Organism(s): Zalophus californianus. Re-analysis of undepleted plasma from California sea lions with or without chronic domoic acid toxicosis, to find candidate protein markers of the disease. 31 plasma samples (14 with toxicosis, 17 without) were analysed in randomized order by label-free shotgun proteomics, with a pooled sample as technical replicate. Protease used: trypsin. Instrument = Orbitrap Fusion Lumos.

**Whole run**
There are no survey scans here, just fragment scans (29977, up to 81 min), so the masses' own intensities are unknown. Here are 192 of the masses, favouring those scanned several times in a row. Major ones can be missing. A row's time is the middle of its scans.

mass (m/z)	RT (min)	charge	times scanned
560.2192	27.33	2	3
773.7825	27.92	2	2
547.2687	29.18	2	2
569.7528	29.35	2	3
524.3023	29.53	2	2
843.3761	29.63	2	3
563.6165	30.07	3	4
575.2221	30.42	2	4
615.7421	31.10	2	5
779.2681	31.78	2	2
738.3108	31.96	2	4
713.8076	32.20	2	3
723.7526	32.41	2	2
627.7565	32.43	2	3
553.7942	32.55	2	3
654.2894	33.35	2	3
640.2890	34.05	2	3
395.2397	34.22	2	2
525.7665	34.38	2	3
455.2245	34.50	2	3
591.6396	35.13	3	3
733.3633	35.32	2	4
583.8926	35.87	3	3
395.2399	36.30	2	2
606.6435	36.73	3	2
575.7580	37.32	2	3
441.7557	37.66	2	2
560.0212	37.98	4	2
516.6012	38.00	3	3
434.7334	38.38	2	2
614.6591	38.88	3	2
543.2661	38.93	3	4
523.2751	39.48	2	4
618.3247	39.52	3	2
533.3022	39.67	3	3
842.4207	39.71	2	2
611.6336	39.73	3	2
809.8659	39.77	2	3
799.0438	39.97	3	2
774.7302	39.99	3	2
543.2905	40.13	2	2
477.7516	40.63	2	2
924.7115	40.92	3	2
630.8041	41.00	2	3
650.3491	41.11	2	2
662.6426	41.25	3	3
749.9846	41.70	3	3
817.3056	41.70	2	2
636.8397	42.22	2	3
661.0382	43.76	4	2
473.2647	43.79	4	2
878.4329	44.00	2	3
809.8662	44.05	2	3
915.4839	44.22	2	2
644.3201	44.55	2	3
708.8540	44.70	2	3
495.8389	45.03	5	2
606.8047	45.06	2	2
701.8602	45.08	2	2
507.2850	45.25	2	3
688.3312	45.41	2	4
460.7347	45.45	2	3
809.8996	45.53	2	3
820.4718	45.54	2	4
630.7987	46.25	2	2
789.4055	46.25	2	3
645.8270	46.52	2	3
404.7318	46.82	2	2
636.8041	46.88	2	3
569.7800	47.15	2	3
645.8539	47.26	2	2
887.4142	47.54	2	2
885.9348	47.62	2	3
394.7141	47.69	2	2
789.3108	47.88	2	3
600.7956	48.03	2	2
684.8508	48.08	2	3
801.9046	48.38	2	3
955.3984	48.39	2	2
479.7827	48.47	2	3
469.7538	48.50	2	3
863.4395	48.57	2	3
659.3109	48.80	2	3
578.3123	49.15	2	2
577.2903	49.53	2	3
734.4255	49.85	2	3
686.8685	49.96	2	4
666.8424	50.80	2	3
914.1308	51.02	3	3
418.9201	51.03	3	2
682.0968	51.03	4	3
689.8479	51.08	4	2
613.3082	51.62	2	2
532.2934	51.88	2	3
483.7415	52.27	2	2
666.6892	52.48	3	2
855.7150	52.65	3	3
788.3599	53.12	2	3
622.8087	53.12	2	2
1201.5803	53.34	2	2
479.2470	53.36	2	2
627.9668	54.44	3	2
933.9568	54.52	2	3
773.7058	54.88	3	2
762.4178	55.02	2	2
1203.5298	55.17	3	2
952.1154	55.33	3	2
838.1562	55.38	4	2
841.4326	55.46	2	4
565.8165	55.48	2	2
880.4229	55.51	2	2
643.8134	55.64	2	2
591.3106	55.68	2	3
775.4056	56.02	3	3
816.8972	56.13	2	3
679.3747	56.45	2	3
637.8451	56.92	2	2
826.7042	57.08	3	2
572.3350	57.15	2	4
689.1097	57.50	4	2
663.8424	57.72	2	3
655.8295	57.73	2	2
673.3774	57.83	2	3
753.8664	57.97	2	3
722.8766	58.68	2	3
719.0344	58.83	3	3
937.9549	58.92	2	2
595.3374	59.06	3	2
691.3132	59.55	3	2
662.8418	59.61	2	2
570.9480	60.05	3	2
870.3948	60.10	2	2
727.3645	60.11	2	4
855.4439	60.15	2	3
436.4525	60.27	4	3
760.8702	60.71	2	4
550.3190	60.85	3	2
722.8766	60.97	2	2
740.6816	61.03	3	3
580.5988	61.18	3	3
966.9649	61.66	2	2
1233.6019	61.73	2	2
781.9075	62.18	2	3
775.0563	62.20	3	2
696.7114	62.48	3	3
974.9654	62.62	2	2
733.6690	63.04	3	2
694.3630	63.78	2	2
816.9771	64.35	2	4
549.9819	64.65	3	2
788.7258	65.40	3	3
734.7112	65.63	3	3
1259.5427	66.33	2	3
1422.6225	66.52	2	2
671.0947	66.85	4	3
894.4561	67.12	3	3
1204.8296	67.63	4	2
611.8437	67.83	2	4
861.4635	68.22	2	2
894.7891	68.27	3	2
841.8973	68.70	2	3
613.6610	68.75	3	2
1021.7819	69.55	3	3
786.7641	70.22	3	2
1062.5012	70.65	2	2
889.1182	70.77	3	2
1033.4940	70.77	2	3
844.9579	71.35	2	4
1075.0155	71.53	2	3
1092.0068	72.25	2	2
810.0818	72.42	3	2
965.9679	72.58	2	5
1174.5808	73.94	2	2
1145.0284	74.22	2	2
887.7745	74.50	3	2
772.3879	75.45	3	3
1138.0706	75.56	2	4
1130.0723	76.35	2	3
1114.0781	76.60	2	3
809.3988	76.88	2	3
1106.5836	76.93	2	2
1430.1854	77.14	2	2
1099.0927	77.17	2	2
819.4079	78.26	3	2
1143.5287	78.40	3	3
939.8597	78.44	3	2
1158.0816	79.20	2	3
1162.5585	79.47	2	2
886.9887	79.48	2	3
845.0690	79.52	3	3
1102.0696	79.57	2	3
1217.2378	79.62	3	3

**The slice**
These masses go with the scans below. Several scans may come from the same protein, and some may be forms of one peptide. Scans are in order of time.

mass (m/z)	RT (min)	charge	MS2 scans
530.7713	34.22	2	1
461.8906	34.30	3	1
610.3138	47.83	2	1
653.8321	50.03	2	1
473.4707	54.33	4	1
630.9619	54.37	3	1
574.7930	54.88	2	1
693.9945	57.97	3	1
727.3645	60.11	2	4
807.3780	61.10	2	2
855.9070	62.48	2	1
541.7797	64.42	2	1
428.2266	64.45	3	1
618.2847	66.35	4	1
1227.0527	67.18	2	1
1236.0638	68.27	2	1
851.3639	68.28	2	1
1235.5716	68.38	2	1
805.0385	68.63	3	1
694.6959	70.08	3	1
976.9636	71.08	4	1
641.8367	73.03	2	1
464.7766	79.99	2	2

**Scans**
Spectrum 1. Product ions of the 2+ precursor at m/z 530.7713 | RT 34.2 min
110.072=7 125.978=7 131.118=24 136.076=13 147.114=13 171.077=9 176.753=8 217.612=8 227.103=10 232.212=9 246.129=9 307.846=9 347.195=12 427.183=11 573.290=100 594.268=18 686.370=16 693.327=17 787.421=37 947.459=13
Top candidate: LC[Carbamidomethyl]TLPEAEK
Chance of being right: 0.99
Labelled peaks:
mz,ion
147.11,y1
227.10,PE internal
246.13,a2
347.20,y3
427.18,PEAE internal
573.29,y5
686.37,y6
787.42,y7
947.46,y8

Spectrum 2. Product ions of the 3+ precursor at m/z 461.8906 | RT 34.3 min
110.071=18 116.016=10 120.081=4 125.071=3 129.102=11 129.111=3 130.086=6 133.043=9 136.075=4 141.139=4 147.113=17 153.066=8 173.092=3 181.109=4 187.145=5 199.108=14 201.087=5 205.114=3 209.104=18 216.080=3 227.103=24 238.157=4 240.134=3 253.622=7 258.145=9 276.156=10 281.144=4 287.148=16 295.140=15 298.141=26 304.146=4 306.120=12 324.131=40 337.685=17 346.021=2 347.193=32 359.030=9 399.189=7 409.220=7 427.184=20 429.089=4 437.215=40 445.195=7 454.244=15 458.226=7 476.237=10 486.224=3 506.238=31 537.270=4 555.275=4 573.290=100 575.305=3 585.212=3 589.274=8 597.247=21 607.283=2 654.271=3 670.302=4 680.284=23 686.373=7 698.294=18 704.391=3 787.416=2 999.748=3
Relative to scan 1, the neutral mass is about 323.12 Da heavier. The peaks in common include scan 1's y1, y3, y5, y6 and y7.
Top candidate: HADLC[Carbamidomethyl]TLPEAEK
Chance of being right: 0.99
Labelled peaks:
mz,ion
110.07,imm. H
129.10,y1-H2O
130.09,y1-NH3
133.04,imm. C(cam)
147.11,y1
173.09,EA-CO internal
181.11,a2
199.11,PE-CO internal
201.09,EA internal
209.10,b2
227.10,PE internal
258.15,y2-H2O
276.16,y2
287.15,y5++
298.14,PEA internal
306.12,b3-H2O
324.13,b3
347.19,y3
409.22,a4
427.18,PEAE internal
437.22,b4
458.23,y4-H2O
476.24,y4
555.28,y5-H2O
573.29,y5
597.25,b5
670.30,a6
680.28,b6-H2O
686.37,y6
698.29,b6
787.42,y7

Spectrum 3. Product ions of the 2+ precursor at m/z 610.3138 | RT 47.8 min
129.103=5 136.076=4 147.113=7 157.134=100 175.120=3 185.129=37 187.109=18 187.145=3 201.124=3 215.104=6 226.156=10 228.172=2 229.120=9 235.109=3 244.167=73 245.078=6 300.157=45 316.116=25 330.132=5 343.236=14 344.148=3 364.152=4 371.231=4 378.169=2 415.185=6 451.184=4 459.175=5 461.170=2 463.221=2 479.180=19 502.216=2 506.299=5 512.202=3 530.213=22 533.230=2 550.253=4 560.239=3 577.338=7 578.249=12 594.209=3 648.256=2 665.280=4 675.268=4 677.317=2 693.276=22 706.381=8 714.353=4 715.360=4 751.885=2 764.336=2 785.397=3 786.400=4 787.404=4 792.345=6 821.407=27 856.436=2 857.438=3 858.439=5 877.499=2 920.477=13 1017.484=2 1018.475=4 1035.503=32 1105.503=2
Top candidate: ALDVDEAYVPK
Chance of being right: 0.99
Labelled peaks:
mz,ion
129.10,y1-H2O
136.08,imm. Y
147.11,y1
157.13,a2
185.13,b2
187.11,DV-CO internal
201.12,LD-CO internal
215.10,DV internal
226.16,y2-H2O
229.12,LD internal
235.11,AY internal
244.17,y2
245.08,DE internal
300.16,b3
316.12,DEA internal
330.13,DVD internal
343.24,y3
344.15,VDE internal
364.15,EAY internal
415.19,VDEA internal
459.18,DVDE internal
463.22,EAYV internal
479.18,DEAY internal
506.30,y4
577.34,y5
706.38,y6
821.41,y7
920.48,y8
1018.48,y9-NH3
1035.50,y9

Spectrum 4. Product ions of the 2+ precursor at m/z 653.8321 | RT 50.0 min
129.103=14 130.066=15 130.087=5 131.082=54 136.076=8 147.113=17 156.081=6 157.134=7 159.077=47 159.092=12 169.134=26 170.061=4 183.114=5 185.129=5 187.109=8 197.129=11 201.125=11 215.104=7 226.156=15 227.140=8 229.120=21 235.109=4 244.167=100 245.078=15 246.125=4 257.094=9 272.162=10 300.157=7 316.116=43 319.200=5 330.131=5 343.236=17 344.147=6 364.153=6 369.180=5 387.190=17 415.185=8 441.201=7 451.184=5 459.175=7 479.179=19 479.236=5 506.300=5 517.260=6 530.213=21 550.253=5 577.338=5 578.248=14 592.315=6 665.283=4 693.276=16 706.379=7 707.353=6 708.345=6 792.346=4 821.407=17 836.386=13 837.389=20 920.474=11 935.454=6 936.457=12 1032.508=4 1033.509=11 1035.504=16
Against scan 3, this peptide measures about 87.04 Da heavier. The peaks in common include that scan's y2, y3, y4, y5, y6, y7, y8 and y9. Shifted by that mass: scan 3's b2 to 272.16 (b3 here), b3 to 387.19 (b4 here).
Top candidate: SALDVDEAYVPK
Chance of being right: 0.99
Labelled peaks:
mz,ion
129.10,y1-H2O
130.09,y1-NH3
131.08,a2
136.08,imm. Y
147.11,y1
157.13,AL-CO internal
159.08,b2
169.13,VP-CO internal
185.13,AL internal
187.11,DV-CO internal
197.13,VP internal
201.13,LD-CO internal
215.10,DV internal
226.16,y2-H2O
227.14,y2-NH3
229.12,LD internal
235.11,AY internal
244.17,y2
245.08,DE internal
272.16,b3
300.16,ALD internal
316.12,DEA internal
330.13,DVD internal
343.24,y3
344.15,VDE internal
364.15,EAY internal
369.18,b4-H2O
387.19,b4
415.19,VDEA internal
459.18,DVDE internal
479.18,DEAY internal
506.30,y4
577.34,y5
706.38,y6
821.41,y7
920.47,y8
1035.50,y9

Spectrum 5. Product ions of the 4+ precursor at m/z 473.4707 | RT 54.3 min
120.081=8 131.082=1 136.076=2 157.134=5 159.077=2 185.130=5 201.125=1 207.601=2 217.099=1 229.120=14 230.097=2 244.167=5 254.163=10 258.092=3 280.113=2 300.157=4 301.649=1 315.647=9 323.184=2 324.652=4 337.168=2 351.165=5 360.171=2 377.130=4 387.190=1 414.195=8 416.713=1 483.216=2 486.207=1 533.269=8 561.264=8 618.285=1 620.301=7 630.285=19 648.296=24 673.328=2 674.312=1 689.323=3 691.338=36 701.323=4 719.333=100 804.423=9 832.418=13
Top candidate: RPC[Carbamidomethyl]FSALDVDEAYVPK with an aluminium ion in place of three protons (+23.958 Da) (unlocalised)
Chance of being right: 0.90
Labelled peaks:
mz,ion
120.08,imm. F
131.08,SA-CO internal
136.08,imm. Y
157.13,AL-CO internal
159.08,SA internal
185.13,AL internal
207.60,b3++
230.10,PC[Carbamidomethyl]-CO internal
244.17,y2
254.16,b2
258.09,PC[Carbamidomethyl] internal
315.65,b5-H2O++
324.65,b5++
351.17,b6-H2O++
360.17,b6++
414.20,b3
416.71,b7++
486.21,b8++
533.27,a4
561.26,b4
620.30,a5
630.29,b5-H2O
648.30,b5
691.34,a6
701.32,b6-H2O
719.33,b6
804.42,a7
832.42,b7

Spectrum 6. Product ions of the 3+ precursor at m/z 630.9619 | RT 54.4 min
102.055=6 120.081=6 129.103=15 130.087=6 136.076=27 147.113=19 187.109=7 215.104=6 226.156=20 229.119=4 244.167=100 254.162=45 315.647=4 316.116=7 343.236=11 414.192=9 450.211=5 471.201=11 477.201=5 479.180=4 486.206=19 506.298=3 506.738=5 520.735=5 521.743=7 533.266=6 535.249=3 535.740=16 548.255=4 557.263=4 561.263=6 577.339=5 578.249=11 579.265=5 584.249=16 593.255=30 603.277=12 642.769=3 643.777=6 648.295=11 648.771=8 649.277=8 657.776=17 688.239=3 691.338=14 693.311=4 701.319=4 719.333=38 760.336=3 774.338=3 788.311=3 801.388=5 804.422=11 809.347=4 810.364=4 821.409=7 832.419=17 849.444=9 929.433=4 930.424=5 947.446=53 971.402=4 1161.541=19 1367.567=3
Same neutral mass as scan 5, at another charge and at about the same time. Recurring here: scan 5's b2, b3, b4, b5, b6, b7, b8++ and y2.
Top candidate: RPC[Carbamidomethyl]FSALDVDEAYVPK with an aluminium ion in place of three protons (+23.958 Da); the site is not settled
Chance of being right: 0.90
Labelled peaks:
mz,ion
102.06,imm. E
120.08,imm. F
129.10,y1-H2O
130.09,y1-NH3
136.08,imm. Y
147.11,y1
187.11,VD-CO internal
215.10,VD internal
226.16,y2-H2O
244.17,y2
254.16,b2
315.65,b5-H2O++
316.12,DEA internal
343.24,y3
414.19,b3
477.20,b8-H2O++
479.18,DEAY internal
486.21,b8++
506.30,y4
533.27,a4
535.74,b9++
561.26,b4
577.34,y5
584.25,b10-H2O++
593.26,b10++
648.30,b5
648.77,b11-H2O++
649.28,b11-H2O++ iso1
657.78,b11++
691.34,a6
701.32,b6-H2O
719.33,b6
804.42,a7
810.36,y14-H2O++
821.41,y7
832.42,b7
971.40,b8
1367.57,b12-H2O

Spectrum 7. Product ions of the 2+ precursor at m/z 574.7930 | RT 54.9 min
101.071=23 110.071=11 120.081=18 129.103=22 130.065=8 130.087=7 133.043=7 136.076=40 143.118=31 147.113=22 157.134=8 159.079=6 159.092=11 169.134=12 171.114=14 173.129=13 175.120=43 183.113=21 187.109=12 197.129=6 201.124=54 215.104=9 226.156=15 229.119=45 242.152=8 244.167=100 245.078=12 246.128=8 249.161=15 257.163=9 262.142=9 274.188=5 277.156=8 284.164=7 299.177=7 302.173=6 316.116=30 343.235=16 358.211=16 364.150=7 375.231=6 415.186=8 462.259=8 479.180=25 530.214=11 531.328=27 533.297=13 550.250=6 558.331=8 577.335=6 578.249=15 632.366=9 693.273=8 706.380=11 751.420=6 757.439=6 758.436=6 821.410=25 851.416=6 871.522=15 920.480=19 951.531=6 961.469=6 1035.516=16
Compared with scan 3, this peptide measures about 71.04 Da lighter. Shared peaks include that scan's y1, y2, y3, y5, y6, y7, y8 and y9. Moved by the same mass: that scan's b3 to 229.12 (b2 here).
Top candidate: LDVDEAYVPK
Chance of being right: 0.99
Labelled peaks:
mz,ion
129.10,y1-H2O
130.09,y1-NH3
136.08,imm. Y
147.11,y1
201.12,a2
226.16,y2-H2O
229.12,b2
244.17,y2
316.12,DEA internal
343.24,y3
364.15,EAY internal
415.19,VDEA internal
479.18,DEAY internal
577.34,y5
706.38,y6
821.41,y7
920.48,y8
1035.52,y9

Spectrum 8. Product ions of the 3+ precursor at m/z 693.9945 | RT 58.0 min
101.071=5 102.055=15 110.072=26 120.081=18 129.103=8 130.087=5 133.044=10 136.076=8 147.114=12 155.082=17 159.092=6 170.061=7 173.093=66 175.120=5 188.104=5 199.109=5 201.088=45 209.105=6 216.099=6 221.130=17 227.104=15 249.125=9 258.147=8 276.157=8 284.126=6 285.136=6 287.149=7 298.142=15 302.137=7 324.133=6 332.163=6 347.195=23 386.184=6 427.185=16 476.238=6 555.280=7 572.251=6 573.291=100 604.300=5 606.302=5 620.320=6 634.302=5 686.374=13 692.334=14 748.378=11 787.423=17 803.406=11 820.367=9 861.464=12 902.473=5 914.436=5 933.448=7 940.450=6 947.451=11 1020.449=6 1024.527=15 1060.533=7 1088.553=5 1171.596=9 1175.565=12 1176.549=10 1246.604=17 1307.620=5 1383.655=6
Compared with scan 2, this peptide measures about 696.31 Da heavier. Shared peaks include that scan's y1, y2, y3, y4, y5, y5++, y6 and y7. Shifted by that mass: scan 2's b3 to 1020.45 (b9 here).
Top candidate: AETFTFHADLC[Carbamidomethyl]TLPEAEK
Chance of being right: 0.99
Labelled peaks:
mz,ion
102.06,imm. E
110.07,imm. H
120.08,imm. F
129.10,y1-H2O
130.09,y1-NH3
133.04,imm. C(cam)
147.11,y1
173.09,a2
199.11,PE-CO internal
201.09,b2
209.11,HA internal
221.13,TF-CO internal
227.10,PE internal
249.13,TF internal
258.15,y2-H2O
276.16,y2
284.13,b3-H2O
285.14,FH internal
287.15,y5++
298.14,PEA internal
302.14,b3
324.13,HAD internal
347.20,y3
386.18,TFH internal
427.19,PEAE internal
476.24,y4
555.28,y5-H2O
573.29,y5
686.37,y6
692.33,y12++
787.42,y7
940.45,y16++
947.45,y8
1020.45,b9
1060.53,y9
1175.57,y10
1246.60,y11
1383.66,y12

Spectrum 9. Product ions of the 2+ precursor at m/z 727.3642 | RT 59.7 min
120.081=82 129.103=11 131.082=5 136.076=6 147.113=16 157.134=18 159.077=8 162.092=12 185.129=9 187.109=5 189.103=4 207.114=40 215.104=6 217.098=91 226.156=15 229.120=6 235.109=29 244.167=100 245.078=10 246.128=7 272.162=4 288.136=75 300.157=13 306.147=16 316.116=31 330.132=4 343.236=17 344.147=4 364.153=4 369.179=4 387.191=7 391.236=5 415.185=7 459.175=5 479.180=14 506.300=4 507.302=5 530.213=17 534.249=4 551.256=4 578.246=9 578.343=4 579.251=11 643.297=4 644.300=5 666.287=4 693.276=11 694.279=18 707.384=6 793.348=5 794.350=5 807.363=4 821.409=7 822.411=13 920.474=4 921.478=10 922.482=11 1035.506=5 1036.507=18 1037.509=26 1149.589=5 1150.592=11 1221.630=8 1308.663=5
Against scan 4, the neutral mass is about 147.06 Da heavier. Recurring here: scan 4's y1, y2, y3, y4, y7, y8 and y9. Shifted by that mass: scan 4's b2 to 306.15 (b3 here).
Top candidate: FSALDVDEAYVPK
Chance of being right: 0.99
Labelled peaks:
mz,ion
120.08,imm. F
129.10,y1-H2O
131.08,SA-CO internal
136.08,imm. Y
147.11,y1
157.13,AL-CO internal
159.08,SA internal
185.13,AL internal
187.11,DV-CO internal
207.11,a2
215.10,DV internal
217.10,b2-H2O
226.16,y2-H2O
229.12,LD internal
235.11,b2
244.17,y2
245.08,DE internal
272.16,SAL internal
288.14,b3-H2O
300.16,ALD internal
306.15,b3
316.12,DEA internal
330.13,DVD internal
343.24,y3
344.15,VDE internal
364.15,EAY internal
387.19,SALD internal
415.19,VDEA internal
459.18,DVDE internal
479.18,DEAY internal
506.30,y4
821.41,y7
920.47,y8
1035.51,y9

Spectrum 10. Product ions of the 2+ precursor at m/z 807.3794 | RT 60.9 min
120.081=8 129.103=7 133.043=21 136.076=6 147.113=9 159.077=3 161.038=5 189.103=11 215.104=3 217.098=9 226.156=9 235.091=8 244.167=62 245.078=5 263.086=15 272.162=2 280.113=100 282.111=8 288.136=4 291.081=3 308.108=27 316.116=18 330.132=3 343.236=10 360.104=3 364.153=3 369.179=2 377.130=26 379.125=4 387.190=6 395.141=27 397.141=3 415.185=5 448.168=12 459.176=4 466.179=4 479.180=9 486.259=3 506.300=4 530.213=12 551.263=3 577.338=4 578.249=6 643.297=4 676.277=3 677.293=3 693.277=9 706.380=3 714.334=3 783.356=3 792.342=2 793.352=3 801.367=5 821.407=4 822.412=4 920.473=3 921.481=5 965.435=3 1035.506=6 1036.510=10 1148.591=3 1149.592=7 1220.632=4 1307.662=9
Relative to scan 9, the neutral mass is about 160.03 Da heavier. Shared peaks include scan 9's y1, y2, y3, y4, y7, y8 and y9. Moved by the same mass: scan 9's b2 to 395.14 (b3 here), b3 to 466.18 (b4 here).
Top candidate: C[Carbamidomethyl]FSALDVDEAYVPK
Chance of being right: 0.99
Labelled peaks:
mz,ion
120.08,imm. F
129.10,y1-H2O
133.04,a1
136.08,imm. Y
147.11,y1
159.08,SA internal
215.10,DV internal
226.16,y2-H2O
244.17,y2
245.08,DE internal
272.16,SAL internal
280.11,a2
308.11,b2
316.12,DEA internal
330.13,DVD internal
343.24,y3
364.15,EAY internal
377.13,b3-H2O
387.19,SALD internal
395.14,b3
415.19,VDEA internal
448.17,b4-H2O
459.18,DVDE internal
466.18,b4
479.18,DEAY internal
506.30,y4
577.34,y5
676.28,b6-H2O
706.38,y6
793.35,b7
821.41,y7
920.47,y8
1035.51,y9
1148.59,y10

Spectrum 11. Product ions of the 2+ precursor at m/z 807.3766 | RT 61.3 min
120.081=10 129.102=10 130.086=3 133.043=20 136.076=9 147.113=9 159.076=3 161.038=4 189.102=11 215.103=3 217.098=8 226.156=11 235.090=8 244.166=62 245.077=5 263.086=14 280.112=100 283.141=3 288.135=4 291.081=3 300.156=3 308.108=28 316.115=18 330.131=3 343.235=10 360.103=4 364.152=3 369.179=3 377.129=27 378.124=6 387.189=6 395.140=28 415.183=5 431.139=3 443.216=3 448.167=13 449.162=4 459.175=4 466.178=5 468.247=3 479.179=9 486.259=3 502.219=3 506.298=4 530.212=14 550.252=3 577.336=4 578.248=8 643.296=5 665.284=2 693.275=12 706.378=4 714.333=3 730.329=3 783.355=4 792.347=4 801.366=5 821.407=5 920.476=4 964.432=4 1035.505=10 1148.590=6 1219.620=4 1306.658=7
The same precursor as scan 10 and at about the same time. Recurring here: scan 10's y3, y4, y5, y6, y7, y8, y9 and y10.
Top candidate: C[Carbamidomethyl]FSALDVDEAYVPK
Chance of being right: 0.99
Labelled peaks:
mz,ion
120.08,imm. F
129.10,y1-H2O
130.09,y1-NH3
133.04,a1
136.08,imm. Y
147.11,y1
159.08,SA internal
215.10,DV internal
226.16,y2-H2O
244.17,y2
245.08,DE internal
280.11,a2
300.16,ALD internal
308.11,b2
316.12,DEA internal
330.13,DVD internal
343.24,y3
364.15,EAY internal
377.13,b3-H2O
387.19,SALD internal
395.14,b3
415.18,VDEA internal
443.22,LDVD internal
448.17,b4-H2O
459.18,DVDE internal
466.18,b4
479.18,DEAY internal
506.30,y4
577.34,y5
706.38,y6
821.41,y7
920.48,y8
1035.51,y9
1148.59,y10
1219.62,y11
1306.66,y12

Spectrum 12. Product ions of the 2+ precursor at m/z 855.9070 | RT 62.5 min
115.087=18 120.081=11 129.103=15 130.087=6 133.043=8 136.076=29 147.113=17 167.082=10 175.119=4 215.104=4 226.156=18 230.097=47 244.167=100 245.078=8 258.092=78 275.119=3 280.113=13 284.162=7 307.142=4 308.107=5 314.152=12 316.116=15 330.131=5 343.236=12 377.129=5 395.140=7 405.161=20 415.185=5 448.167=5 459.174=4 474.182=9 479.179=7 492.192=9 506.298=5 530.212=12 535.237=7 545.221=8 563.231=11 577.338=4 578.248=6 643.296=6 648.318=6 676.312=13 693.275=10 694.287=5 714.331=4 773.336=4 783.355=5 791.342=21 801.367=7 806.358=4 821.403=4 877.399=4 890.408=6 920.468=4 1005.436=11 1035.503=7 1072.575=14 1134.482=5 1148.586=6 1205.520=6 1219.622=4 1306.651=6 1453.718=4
Compared with scan 10, this peptide measures about 97.06 Da heavier. The peaks in common include scan 10's y2, y3, y4, y5, y7, y8, y9 and y10. Moved by the same mass: scan 10's b2 to 405.16 (b3 here), b3 to 492.19 (b4 here), b4 to 563.23 (b5 here), b7 to 890.41 (b8 here).
Top candidate: PC[Carbamidomethyl]FSALDVDEAYVPK
Chance of being right: 0.99
Labelled peaks:
mz,ion
120.08,imm. F
129.10,y1-H2O
130.09,y1-NH3
133.04,imm. C(cam)
136.08,imm. Y
147.11,y1
215.10,DV internal
226.16,y2-H2O
230.10,a2
244.17,y2
245.08,DE internal
258.09,b2
280.11,C[Carbamidomethyl]F-CO internal
308.11,C[Carbamidomethyl]F internal
316.12,DEA internal
330.13,DVD internal
343.24,y3
377.13,C[Carbamidomethyl]FS-H2O internal
395.14,C[Carbamidomethyl]FS internal
405.16,b3
415.19,VDEA internal
459.17,DVDE internal
474.18,b4-H2O
479.18,DEAY internal
492.19,b4
506.30,y4
535.24,a5
545.22,b5-H2O
563.23,b5
577.34,y5
648.32,a6
676.31,b6
773.34,b7-H2O
791.34,b7
821.40,y7
890.41,b8
920.47,y8
1005.44,b9
1035.50,y9
1134.48,b10
1148.59,y10
1205.52,b11
1219.62,y11
1306.65,y12
1453.72,y13

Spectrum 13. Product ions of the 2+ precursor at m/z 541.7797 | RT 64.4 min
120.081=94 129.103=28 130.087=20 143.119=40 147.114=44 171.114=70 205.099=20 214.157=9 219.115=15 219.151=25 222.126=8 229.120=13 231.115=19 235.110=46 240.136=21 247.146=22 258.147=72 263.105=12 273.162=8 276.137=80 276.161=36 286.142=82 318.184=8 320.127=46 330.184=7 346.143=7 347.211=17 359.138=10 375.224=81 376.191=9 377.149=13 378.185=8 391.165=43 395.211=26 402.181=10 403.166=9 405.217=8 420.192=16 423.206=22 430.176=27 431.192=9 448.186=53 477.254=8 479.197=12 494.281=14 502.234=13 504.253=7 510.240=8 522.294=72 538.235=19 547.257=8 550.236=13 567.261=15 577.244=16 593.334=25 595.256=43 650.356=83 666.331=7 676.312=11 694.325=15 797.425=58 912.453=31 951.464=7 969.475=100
Top candidate: IGDFGAFVEK
Chance of being right: 0.99
Labelled peaks:
mz,ion
120.08,imm. F
129.10,y1-H2O
130.09,y1-NH3
143.12,a2
147.11,y1
171.11,b2
205.10,FG internal
219.12,AF internal
219.15,FV-CO internal
229.12,VE internal
235.11,DF-CO internal
247.15,FV internal
258.15,a3
263.11,DF internal
276.14,FGA internal
286.14,b3
318.18,AFV internal
320.13,GDF internal
375.22,y3
376.19,FVE internal
377.15,GDFG internal
391.17,DFGA internal
423.21,FGAF internal
522.29,y4
593.33,y5
650.36,y6
797.43,y7
912.45,y8
951.46,y9-H2O
969.48,y9

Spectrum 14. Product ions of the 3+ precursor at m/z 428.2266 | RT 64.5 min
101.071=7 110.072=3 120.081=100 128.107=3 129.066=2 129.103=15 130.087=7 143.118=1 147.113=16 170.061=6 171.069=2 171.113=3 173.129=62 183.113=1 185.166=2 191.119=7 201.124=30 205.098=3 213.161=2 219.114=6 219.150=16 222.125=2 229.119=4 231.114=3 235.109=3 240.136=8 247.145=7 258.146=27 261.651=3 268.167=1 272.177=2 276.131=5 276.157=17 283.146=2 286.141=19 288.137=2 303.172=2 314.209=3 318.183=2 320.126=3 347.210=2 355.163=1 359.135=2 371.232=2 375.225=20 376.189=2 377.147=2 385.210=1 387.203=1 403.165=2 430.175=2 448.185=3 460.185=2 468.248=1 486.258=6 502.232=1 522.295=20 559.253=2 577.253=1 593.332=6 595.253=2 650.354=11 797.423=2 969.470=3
Against scan 13, the neutral mass is about 200.11 Da heavier. The peaks in common include that scan's y1, y3, y4, y5, y6, y7 and y9. Shifted by that mass: that scan's b2 to 371.23 (b4 here), b3 to 486.26 (b5 here).
Top candidate: TVIGDFGAFVEK
Chance of being right: 0.99
Labelled peaks:
mz,ion
101.07,GA-CO internal
120.08,imm. F
129.07,GA internal
129.10,y1-H2O
130.09,y1-NH3
143.12,IG-CO internal
147.11,y1
171.11,IG internal
173.13,a2
183.11,b2-H2O
185.17,VI-CO internal
191.12,AF-CO internal
201.12,b2
205.10,FG internal
213.16,VI internal
219.11,AF internal
219.15,FV-CO internal
229.12,VE internal
247.15,FV internal
258.15,y2-H2O
261.65,y4++
276.16,y2
286.14,IGD internal
314.21,b3
318.18,AFV internal
320.13,GDF internal
371.23,b4
375.23,y3
376.19,FVE internal
377.15,GDFG internal
385.21,VIGD internal
468.25,b5-H2O
486.26,b5
522.30,y4
593.33,y5
650.35,y6
797.42,y7
969.47,y9

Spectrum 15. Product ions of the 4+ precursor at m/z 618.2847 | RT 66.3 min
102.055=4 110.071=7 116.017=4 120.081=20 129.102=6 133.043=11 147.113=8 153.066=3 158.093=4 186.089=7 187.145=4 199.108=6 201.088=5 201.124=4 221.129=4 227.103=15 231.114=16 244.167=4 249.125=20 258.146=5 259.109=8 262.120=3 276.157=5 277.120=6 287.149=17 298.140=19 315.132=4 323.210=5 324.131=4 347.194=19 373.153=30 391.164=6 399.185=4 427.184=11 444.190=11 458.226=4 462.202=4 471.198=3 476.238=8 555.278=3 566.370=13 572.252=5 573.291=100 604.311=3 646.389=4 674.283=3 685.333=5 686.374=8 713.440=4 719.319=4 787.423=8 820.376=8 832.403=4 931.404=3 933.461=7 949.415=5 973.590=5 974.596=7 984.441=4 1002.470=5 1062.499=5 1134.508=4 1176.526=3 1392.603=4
Compared with scan 8, this peptide measures about 390.15 Da heavier. Shared peaks include scan 8's y1, y2, y3, y4, y5, y5++, y6 and y7.
Top candidate: EFNAETFTFHADLC[Carbamidomethyl]TLPEAEK
Chance of being right: 0.99
Labelled peaks:
mz,ion
102.06,a1
110.07,imm. H
120.08,imm. F
129.10,y1-H2O
133.04,imm. C(cam)
147.11,y1
158.09,NA-CO internal
186.09,NA internal
199.11,PE-CO internal
201.09,AE internal
227.10,PE internal
249.13,a2
258.15,y2-H2O
259.11,b2-H2O
262.12,FN internal
276.16,y2
277.12,b2
287.15,y5++
298.14,PEA internal
315.13,NAE internal
324.13,HAD internal
347.19,y3
373.15,b3-H2O
391.16,b3
427.18,PEAE internal
444.19,b4-H2O
458.23,y4-H2O
462.20,b4
471.20,FHAD internal
476.24,y4
555.28,y5-H2O
573.29,y5
674.28,b6-H2O
686.37,y6
787.42,y7
1392.60,b12-H2O

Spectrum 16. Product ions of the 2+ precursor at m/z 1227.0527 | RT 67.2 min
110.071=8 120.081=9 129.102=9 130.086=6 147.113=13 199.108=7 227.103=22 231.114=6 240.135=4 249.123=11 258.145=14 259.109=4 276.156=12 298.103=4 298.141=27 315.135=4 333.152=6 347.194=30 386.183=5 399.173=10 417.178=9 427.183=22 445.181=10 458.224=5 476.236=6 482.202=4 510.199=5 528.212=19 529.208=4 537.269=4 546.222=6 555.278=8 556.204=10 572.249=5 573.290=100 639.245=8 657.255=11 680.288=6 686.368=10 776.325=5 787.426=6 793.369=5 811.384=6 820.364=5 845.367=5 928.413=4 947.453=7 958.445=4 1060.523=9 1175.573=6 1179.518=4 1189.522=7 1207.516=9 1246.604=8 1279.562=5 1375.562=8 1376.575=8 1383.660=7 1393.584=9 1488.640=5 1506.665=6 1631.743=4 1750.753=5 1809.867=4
Against scan 15, the neutral mass is about 17.02 Da lighter. The peaks in common include scan 15's y1, y2, y3, y4, y5, y6 and y7. Moved by the same mass: that scan's b4 to 445.18.
Top candidate: EFN[Ammonia-loss]AETFTFHADLC[Carbamidomethyl]TLPEAEK
Chance of being right: 0.70
Labelled peaks:
mz,ion
110.07,imm. H
120.08,imm. F
129.10,y1-H2O
130.09,y1-NH3
147.11,y1
199.11,PE-CO internal
227.10,PE internal
249.12,a2
258.15,y2-H2O
259.11,b2-H2O
276.16,y2
298.10,N[Ammonia-loss]AE internal
298.14,PEA internal
347.19,y3
386.18,TFH internal
417.18,a4
427.18,PEAE internal
445.18,b4
458.22,y4-H2O
476.24,y4
555.28,y5-H2O
556.20,b5-H2O
573.29,y5
657.26,b6-H2O
686.37,y6
787.43,y7
947.45,y8
1060.52,y9
1175.57,y10
1179.52,a10
1207.52,b10
1246.60,y11
1375.56,b12-H2O
1376.58,b12-H2O iso1
1383.66,y12
1393.58,b12
1488.64,b13-H2O
1506.67,b13
1631.74,y14

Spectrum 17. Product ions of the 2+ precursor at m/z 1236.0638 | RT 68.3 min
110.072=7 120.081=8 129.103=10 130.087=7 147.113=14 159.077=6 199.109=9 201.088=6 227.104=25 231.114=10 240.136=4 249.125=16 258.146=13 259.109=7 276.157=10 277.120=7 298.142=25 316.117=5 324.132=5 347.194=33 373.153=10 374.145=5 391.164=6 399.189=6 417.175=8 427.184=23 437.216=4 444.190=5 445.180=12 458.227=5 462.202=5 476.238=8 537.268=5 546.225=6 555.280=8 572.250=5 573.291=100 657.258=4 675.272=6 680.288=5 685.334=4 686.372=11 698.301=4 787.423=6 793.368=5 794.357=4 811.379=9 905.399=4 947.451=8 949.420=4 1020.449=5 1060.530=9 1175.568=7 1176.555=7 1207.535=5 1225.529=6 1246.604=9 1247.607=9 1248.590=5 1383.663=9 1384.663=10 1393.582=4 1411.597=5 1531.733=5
Top candidate: EFNAETFTFHADLC[Carbamidomethyl]TLPEAEK via the M+1 peak
Chance of being right: 0.40
Labelled peaks:
mz,ion
110.07,imm. H
120.08,imm. F
129.10,y1-H2O
130.09,y1-NH3
147.11,y1
199.11,PE-CO internal
201.09,AE internal
227.10,PE internal
249.13,a2
258.15,y2-H2O
259.11,b2-H2O
276.16,y2
277.12,b2
298.14,PEA internal
324.13,HAD internal
347.19,y3
373.15,b3-H2O
391.16,b3
427.18,PEAE internal
437.22,HADL internal
444.19,b4-H2O
458.23,y4-H2O
462.20,b4
476.24,y4
555.28,y5-H2O
573.29,y5
675.27,b6-NH3
686.37,y6
787.42,y7
947.45,y8
1060.53,y9
1175.57,y10
1246.60,y11
1247.61,y11 iso1
1383.66,y12
1384.66,y12 iso1
1393.58,b12-NH3

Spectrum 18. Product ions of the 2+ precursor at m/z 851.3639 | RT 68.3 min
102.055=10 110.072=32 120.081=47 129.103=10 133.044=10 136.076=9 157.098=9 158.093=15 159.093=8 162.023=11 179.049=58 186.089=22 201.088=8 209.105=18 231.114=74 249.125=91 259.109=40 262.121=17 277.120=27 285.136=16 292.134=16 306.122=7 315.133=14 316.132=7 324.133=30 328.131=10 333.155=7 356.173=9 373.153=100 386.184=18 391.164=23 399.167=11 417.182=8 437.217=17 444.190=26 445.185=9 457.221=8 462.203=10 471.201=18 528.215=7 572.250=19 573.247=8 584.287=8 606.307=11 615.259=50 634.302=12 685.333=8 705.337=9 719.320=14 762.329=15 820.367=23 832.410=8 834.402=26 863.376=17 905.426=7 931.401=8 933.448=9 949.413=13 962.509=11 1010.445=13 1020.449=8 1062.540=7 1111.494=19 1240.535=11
Top candidate: EFNAETFTFHADLC[Carbamidomethyl]
Chance of being right: 0.50
Alternative assignments: EFNAETFTFHADIC[Carbamidomethyl], 0.50
Leucine and isoleucine cannot be told apart here.
Labelled peaks under the best match:
mz,ion
102.06,a1
110.07,imm. H
120.08,imm. F
133.04,imm. C(cam)
158.09,NA-CO internal
179.05,y1
186.09,NA internal
201.09,AE internal
209.11,HA internal
249.13,a2
259.11,b2-H2O
262.12,FN internal
277.12,b2
285.14,FH internal
292.13,y2
315.13,NAE internal
324.13,HAD internal
333.16,FNA internal
356.17,FHA internal
373.15,b3-H2O
386.18,TFH internal
391.16,b3
437.22,HADL internal
444.19,b4-H2O
457.22,TFHA internal
462.20,b4
471.20,FHAD internal
615.26,y5
762.33,y6
863.38,y7
1010.45,y8
1111.49,y9
1240.54,y10

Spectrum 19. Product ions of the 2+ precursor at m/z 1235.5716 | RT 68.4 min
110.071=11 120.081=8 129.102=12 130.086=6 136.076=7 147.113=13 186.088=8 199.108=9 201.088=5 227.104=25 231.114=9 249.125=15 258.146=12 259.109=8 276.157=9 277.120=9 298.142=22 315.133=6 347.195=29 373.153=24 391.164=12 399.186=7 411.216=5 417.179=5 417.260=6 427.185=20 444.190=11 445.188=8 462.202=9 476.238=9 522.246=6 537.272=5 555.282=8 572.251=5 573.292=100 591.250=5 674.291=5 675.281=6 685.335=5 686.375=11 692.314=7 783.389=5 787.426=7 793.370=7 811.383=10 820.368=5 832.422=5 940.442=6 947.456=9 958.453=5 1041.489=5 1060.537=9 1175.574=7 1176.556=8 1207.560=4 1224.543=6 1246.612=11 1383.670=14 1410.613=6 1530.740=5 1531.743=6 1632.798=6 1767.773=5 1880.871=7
Same neutral mass as scan 15, at another charge, but 2 min later. The peaks in common include scan 15's b4, y1, y2, y3, y4, y5, y6 and y7.
Top candidate: EFNAETFTFHADLC[Carbamidomethyl]TLPEAEK
Chance of being right: 0.90
Labelled peaks:
mz,ion
110.07,imm. H
120.08,imm. F
129.10,y1-H2O
130.09,y1-NH3
147.11,y1
186.09,NA internal
199.11,PE-CO internal
201.09,AE internal
227.10,PE internal
249.13,a2
258.15,y2-H2O
259.11,b2-H2O
276.16,y2
277.12,b2
298.14,PEA internal
315.13,NAE internal
347.20,y3
373.15,b3-H2O
391.16,b3
427.19,PEAE internal
444.19,b4-H2O
462.20,b4
476.24,y4
555.28,y5-H2O
573.29,y5
591.25,b5
674.29,b6-H2O
686.38,y6
787.43,y7
947.46,y8
1060.54,y9
1175.57,y10
1224.54,b10
1246.61,y11
1383.67,y12
1410.61,b12
1530.74,y13
1531.74,y13 iso1

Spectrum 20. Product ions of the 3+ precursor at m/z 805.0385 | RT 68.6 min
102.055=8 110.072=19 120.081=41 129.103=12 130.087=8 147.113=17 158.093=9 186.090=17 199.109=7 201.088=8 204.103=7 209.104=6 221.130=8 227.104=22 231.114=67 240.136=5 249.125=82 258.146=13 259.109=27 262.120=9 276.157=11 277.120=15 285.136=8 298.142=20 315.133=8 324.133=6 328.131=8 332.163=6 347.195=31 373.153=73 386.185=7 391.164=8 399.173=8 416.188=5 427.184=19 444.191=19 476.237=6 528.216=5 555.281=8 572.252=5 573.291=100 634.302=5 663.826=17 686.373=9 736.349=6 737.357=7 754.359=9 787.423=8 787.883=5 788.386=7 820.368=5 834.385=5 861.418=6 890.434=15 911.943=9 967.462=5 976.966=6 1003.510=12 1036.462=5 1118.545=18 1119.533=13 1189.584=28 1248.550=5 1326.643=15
Relative to scan 15, this peptide measures about 57.02 Da lighter. Recurring here: that scan's b3, y1, y2, y3, y4, y5, y6 and y7.
Top candidate: EFNAETFTFHADLCTLPEAEK
Chance of being right: 0.99
Labelled peaks:
mz,ion
102.06,a1
110.07,imm. H
120.08,imm. F
129.10,y1-H2O
130.09,y1-NH3
147.11,y1
158.09,NA-CO internal
186.09,NA internal
199.11,PE-CO internal
201.09,AE internal
209.10,HA internal
227.10,PE internal
249.13,a2
258.15,y2-H2O
259.11,b2-H2O
262.12,FN internal
276.16,y2
277.12,b2
285.14,FH internal
298.14,PEA internal
315.13,NAE internal
324.13,HAD internal
347.20,y3
373.15,b3-H2O
386.19,TFH internal
391.16,b3
427.18,PEAE internal
444.19,b4-H2O
476.24,y4
555.28,y5-H2O
573.29,y5
663.83,y12++
686.37,y6
737.36,y13++
787.42,y7
787.88,y14++
788.39,y14++ iso1
861.42,y15++
890.43,y8
911.94,y16++
967.46,y17-H2O++
1003.51,y9
1118.55,y10
1189.58,y11
1326.64,y12

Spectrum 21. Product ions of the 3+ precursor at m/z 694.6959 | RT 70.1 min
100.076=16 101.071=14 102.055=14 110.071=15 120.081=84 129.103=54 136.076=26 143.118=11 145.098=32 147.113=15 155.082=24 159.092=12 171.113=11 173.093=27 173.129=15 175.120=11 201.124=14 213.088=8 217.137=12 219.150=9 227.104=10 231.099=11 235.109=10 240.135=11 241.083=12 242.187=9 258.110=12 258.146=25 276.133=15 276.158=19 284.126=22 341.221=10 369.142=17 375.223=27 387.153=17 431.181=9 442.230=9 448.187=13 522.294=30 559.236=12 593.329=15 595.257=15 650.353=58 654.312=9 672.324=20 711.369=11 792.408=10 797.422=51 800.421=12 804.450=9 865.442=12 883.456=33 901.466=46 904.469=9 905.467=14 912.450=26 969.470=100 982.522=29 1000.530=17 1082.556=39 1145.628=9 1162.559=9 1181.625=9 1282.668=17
Against scan 14, the neutral mass is about 799.41 Da heavier. Shared peaks include scan 14's y1, y2, y3, y4, y5, y6, y7 and y9. Moved by the same mass: that scan's b2 to 1000.53 (b9 here).
Top candidate: ATEEQLKTVIGDFGAFVEK
Chance of being right: 0.99
Labelled peaks:
mz,ion
101.07,imm. Q
102.06,imm. E
120.08,imm. F
129.10,y1-H2O
143.12,IG-CO internal
145.10,a2
147.11,y1
155.08,b2-H2O
171.11,IG internal
173.09,b2
173.13,TV-CO internal
201.12,TV internal
213.09,TE-H2O internal
231.10,TE internal
242.19,LK internal
258.11,EQ internal
258.15,y2-H2O
276.13,FGA internal
276.16,y2
284.13,b3-H2O
369.14,EEQ-H2O internal
375.22,y3
387.15,EEQ internal
431.18,b4
442.23,b8-H2O++
522.29,y4
559.24,b5
593.33,y5
650.35,y6
654.31,b6-H2O
672.32,b6
797.42,y7
800.42,b7
883.46,b8-H2O
901.47,b8
912.45,y8
969.47,y9
982.52,b9-H2O
1000.53,b9
1082.56,y10
1181.63,y11
1282.67,y12

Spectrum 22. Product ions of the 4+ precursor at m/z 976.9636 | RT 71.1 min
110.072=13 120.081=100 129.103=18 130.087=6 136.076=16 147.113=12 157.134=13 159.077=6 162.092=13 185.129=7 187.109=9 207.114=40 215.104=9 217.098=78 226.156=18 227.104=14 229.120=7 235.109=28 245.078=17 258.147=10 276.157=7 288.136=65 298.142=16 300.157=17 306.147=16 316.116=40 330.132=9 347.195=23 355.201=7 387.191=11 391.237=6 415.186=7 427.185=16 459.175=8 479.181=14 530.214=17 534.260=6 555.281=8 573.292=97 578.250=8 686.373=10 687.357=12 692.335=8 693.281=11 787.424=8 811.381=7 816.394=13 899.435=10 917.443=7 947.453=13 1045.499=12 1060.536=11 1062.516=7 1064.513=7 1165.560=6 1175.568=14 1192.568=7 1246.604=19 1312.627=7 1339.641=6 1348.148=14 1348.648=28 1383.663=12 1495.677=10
Relative to scan 19, the neutral mass is about 1434.70 Da heavier. Shared peaks include scan 19's y5, y6, y7, y8, y9, y10, y11 and y12.
Top candidate: FSALDVDEAYVPKEFNAETFTFHADLC[Carbamidomethyl]TLPEAEK
Chance of being right: 0.90
Labelled peaks:
mz,ion
110.07,imm. H
120.08,imm. F
129.10,y1-H2O
130.09,y1-NH3
136.08,imm. Y
147.11,y1
157.13,AL-CO internal
159.08,SA internal
185.13,AL internal
187.11,DV-CO internal
207.11,a2
215.10,DV internal
217.10,b2-H2O
226.16,PK internal
227.10,PE internal
229.12,LD internal
235.11,b2
245.08,DE internal
258.15,y2-H2O
276.16,y2
288.14,b3-H2O
298.14,PEA internal
300.16,ALD internal
306.15,b3
316.12,DEA internal
330.13,DVD internal
347.20,y3
355.20,PKE internal
387.19,SALD internal
415.19,VDEA internal
427.19,PEAE internal
459.18,DVDE internal
479.18,DEAY internal
534.26,b5
555.28,y5-H2O
573.29,y5
686.37,y6
692.34,y12++
787.42,y7
816.39,y14++
947.45,y8
1060.54,y9
1175.57,y10
1192.57,b11-H2O
1246.60,y11
1339.64,y23-NH3++
1348.15,y23++
1348.65,y23++ iso1
1383.66,y12

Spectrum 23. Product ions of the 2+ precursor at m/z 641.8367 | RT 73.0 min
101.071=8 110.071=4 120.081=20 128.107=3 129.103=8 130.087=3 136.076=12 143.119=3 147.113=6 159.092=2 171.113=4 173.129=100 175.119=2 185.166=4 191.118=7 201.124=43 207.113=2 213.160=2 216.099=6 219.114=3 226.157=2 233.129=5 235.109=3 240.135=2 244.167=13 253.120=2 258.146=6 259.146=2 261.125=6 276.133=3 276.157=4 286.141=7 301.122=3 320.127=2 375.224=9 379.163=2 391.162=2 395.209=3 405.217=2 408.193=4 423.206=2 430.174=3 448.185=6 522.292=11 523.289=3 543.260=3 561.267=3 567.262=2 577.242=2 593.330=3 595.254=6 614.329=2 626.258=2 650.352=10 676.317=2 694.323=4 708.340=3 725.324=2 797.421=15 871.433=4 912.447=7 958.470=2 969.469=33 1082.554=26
Same neutral mass as scan 14, in a different charge state, but 9 min later. Shared peaks include scan 14's y1, y2, y3, y4, y5, y6, y7 and y9.
Top candidate: TVIGDFGAFVEK
Chance of being right: 0.99
Labelled peaks:
mz,ion
120.08,imm. F
129.10,y1-H2O
130.09,y1-NH3
143.12,IG-CO internal
147.11,y1
171.11,IG internal
173.13,a2
185.17,VI-CO internal
191.12,AF-CO internal
201.12,b2
213.16,VI internal
219.11,AF internal
258.15,y2-H2O
276.13,FGA internal
276.16,y2
286.14,IGD internal
320.13,GDF internal
375.22,y3
391.16,DFGA internal
423.21,FGAF internal
522.29,y4
593.33,y5
650.35,y6
797.42,y7
912.45,y8
969.47,y9
1082.55,y10

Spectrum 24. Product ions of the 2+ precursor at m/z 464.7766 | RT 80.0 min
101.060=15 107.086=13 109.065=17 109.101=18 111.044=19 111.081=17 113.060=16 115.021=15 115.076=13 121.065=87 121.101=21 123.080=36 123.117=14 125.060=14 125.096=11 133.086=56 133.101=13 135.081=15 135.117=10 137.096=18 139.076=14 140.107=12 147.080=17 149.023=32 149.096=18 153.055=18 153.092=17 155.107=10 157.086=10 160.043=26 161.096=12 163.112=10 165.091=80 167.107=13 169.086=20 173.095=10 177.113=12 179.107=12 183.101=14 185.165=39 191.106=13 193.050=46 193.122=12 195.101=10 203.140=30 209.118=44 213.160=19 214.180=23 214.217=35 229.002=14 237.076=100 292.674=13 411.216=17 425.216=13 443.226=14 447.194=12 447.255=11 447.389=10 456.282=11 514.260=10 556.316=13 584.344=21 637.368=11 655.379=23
Top candidate: LVATAQAALA
Chance of being right: 0.90
Labelled peaks:
mz,ion
185.17,a2
203.14,y2
213.16,b2
456.28,b5
584.34,b6
637.37,b7-H2O
655.38,b7

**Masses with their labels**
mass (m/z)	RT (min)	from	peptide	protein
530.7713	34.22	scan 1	LC[Carbamidomethyl]TLPEAEK	ALB
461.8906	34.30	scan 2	HADLC[Carbamidomethyl]TLPEAEK	ALB
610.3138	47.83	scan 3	ALDVDEAYVPK	ALB
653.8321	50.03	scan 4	SALDVDEAYVPK	ALB
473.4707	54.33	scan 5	RPC[Carbamidomethyl]FSALDVDEAYVPK plus an aluminium ion in place of three protons (+23.958 Da), site not determined	ALB
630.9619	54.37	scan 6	RPC[Carbamidomethyl]FSALDVDEAYVPK with an aluminium ion in place of three protons (+23.958 Da) (unlocalised)	ALB
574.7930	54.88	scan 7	LDVDEAYVPK	ALB
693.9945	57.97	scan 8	AETFTFHADLC[Carbamidomethyl]TLPEAEK	ALB
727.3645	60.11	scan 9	FSALDVDEAYVPK	ALB
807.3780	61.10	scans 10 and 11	C[Carbamidomethyl]FSALDVDEAYVPK	ALB
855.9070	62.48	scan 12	PC[Carbamidomethyl]FSALDVDEAYVPK	ALB
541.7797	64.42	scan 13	IGDFGAFVEK	ALB
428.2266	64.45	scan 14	TVIGDFGAFVEK	ALB
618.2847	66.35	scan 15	EFNAETFTFHADLC[Carbamidomethyl]TLPEAEK	ALB
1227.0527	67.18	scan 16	EFN[Ammonia-loss]AETFTFHADLC[Carbamidomethyl]TLPEAEK (uncertain)	ALB, if the peptide is right
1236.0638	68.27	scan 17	EFNAETFTFHADLC[Carbamidomethyl]TLPEAEK via the M+1 peak (only a guess)	ALB, if the peptide is right
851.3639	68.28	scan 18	EFNAETFTFHADLC[Carbamidomethyl] (I or L uncertain)	ALB
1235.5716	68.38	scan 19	EFNAETFTFHADLC[Carbamidomethyl]TLPEAEK	ALB
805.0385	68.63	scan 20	EFNAETFTFHADLCTLPEAEK	ALB
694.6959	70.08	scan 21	ATEEQLKTVIGDFGAFVEK	ALB
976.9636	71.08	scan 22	FSALDVDEAYVPKEFNAETFTFHADLC[Carbamidomethyl]TLPEAEK	ALB
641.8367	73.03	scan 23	TVIGDFGAFVEK	ALB
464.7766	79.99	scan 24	LVATAQAALA	ALB

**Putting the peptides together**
- Scans 1, 2, 3, 4, 5, 6, 7, 8, 9, 10, 11, 12, 13, 14, 15, 18, 19, 20, 21, 22, 23 and 24: 17 peptides of Albumin (ALB, A0A6J2DJK1). These scans cover residues 509-545, 563-581 and 599-608 of its 608 residues. Scans 16 and 17 may belong here too.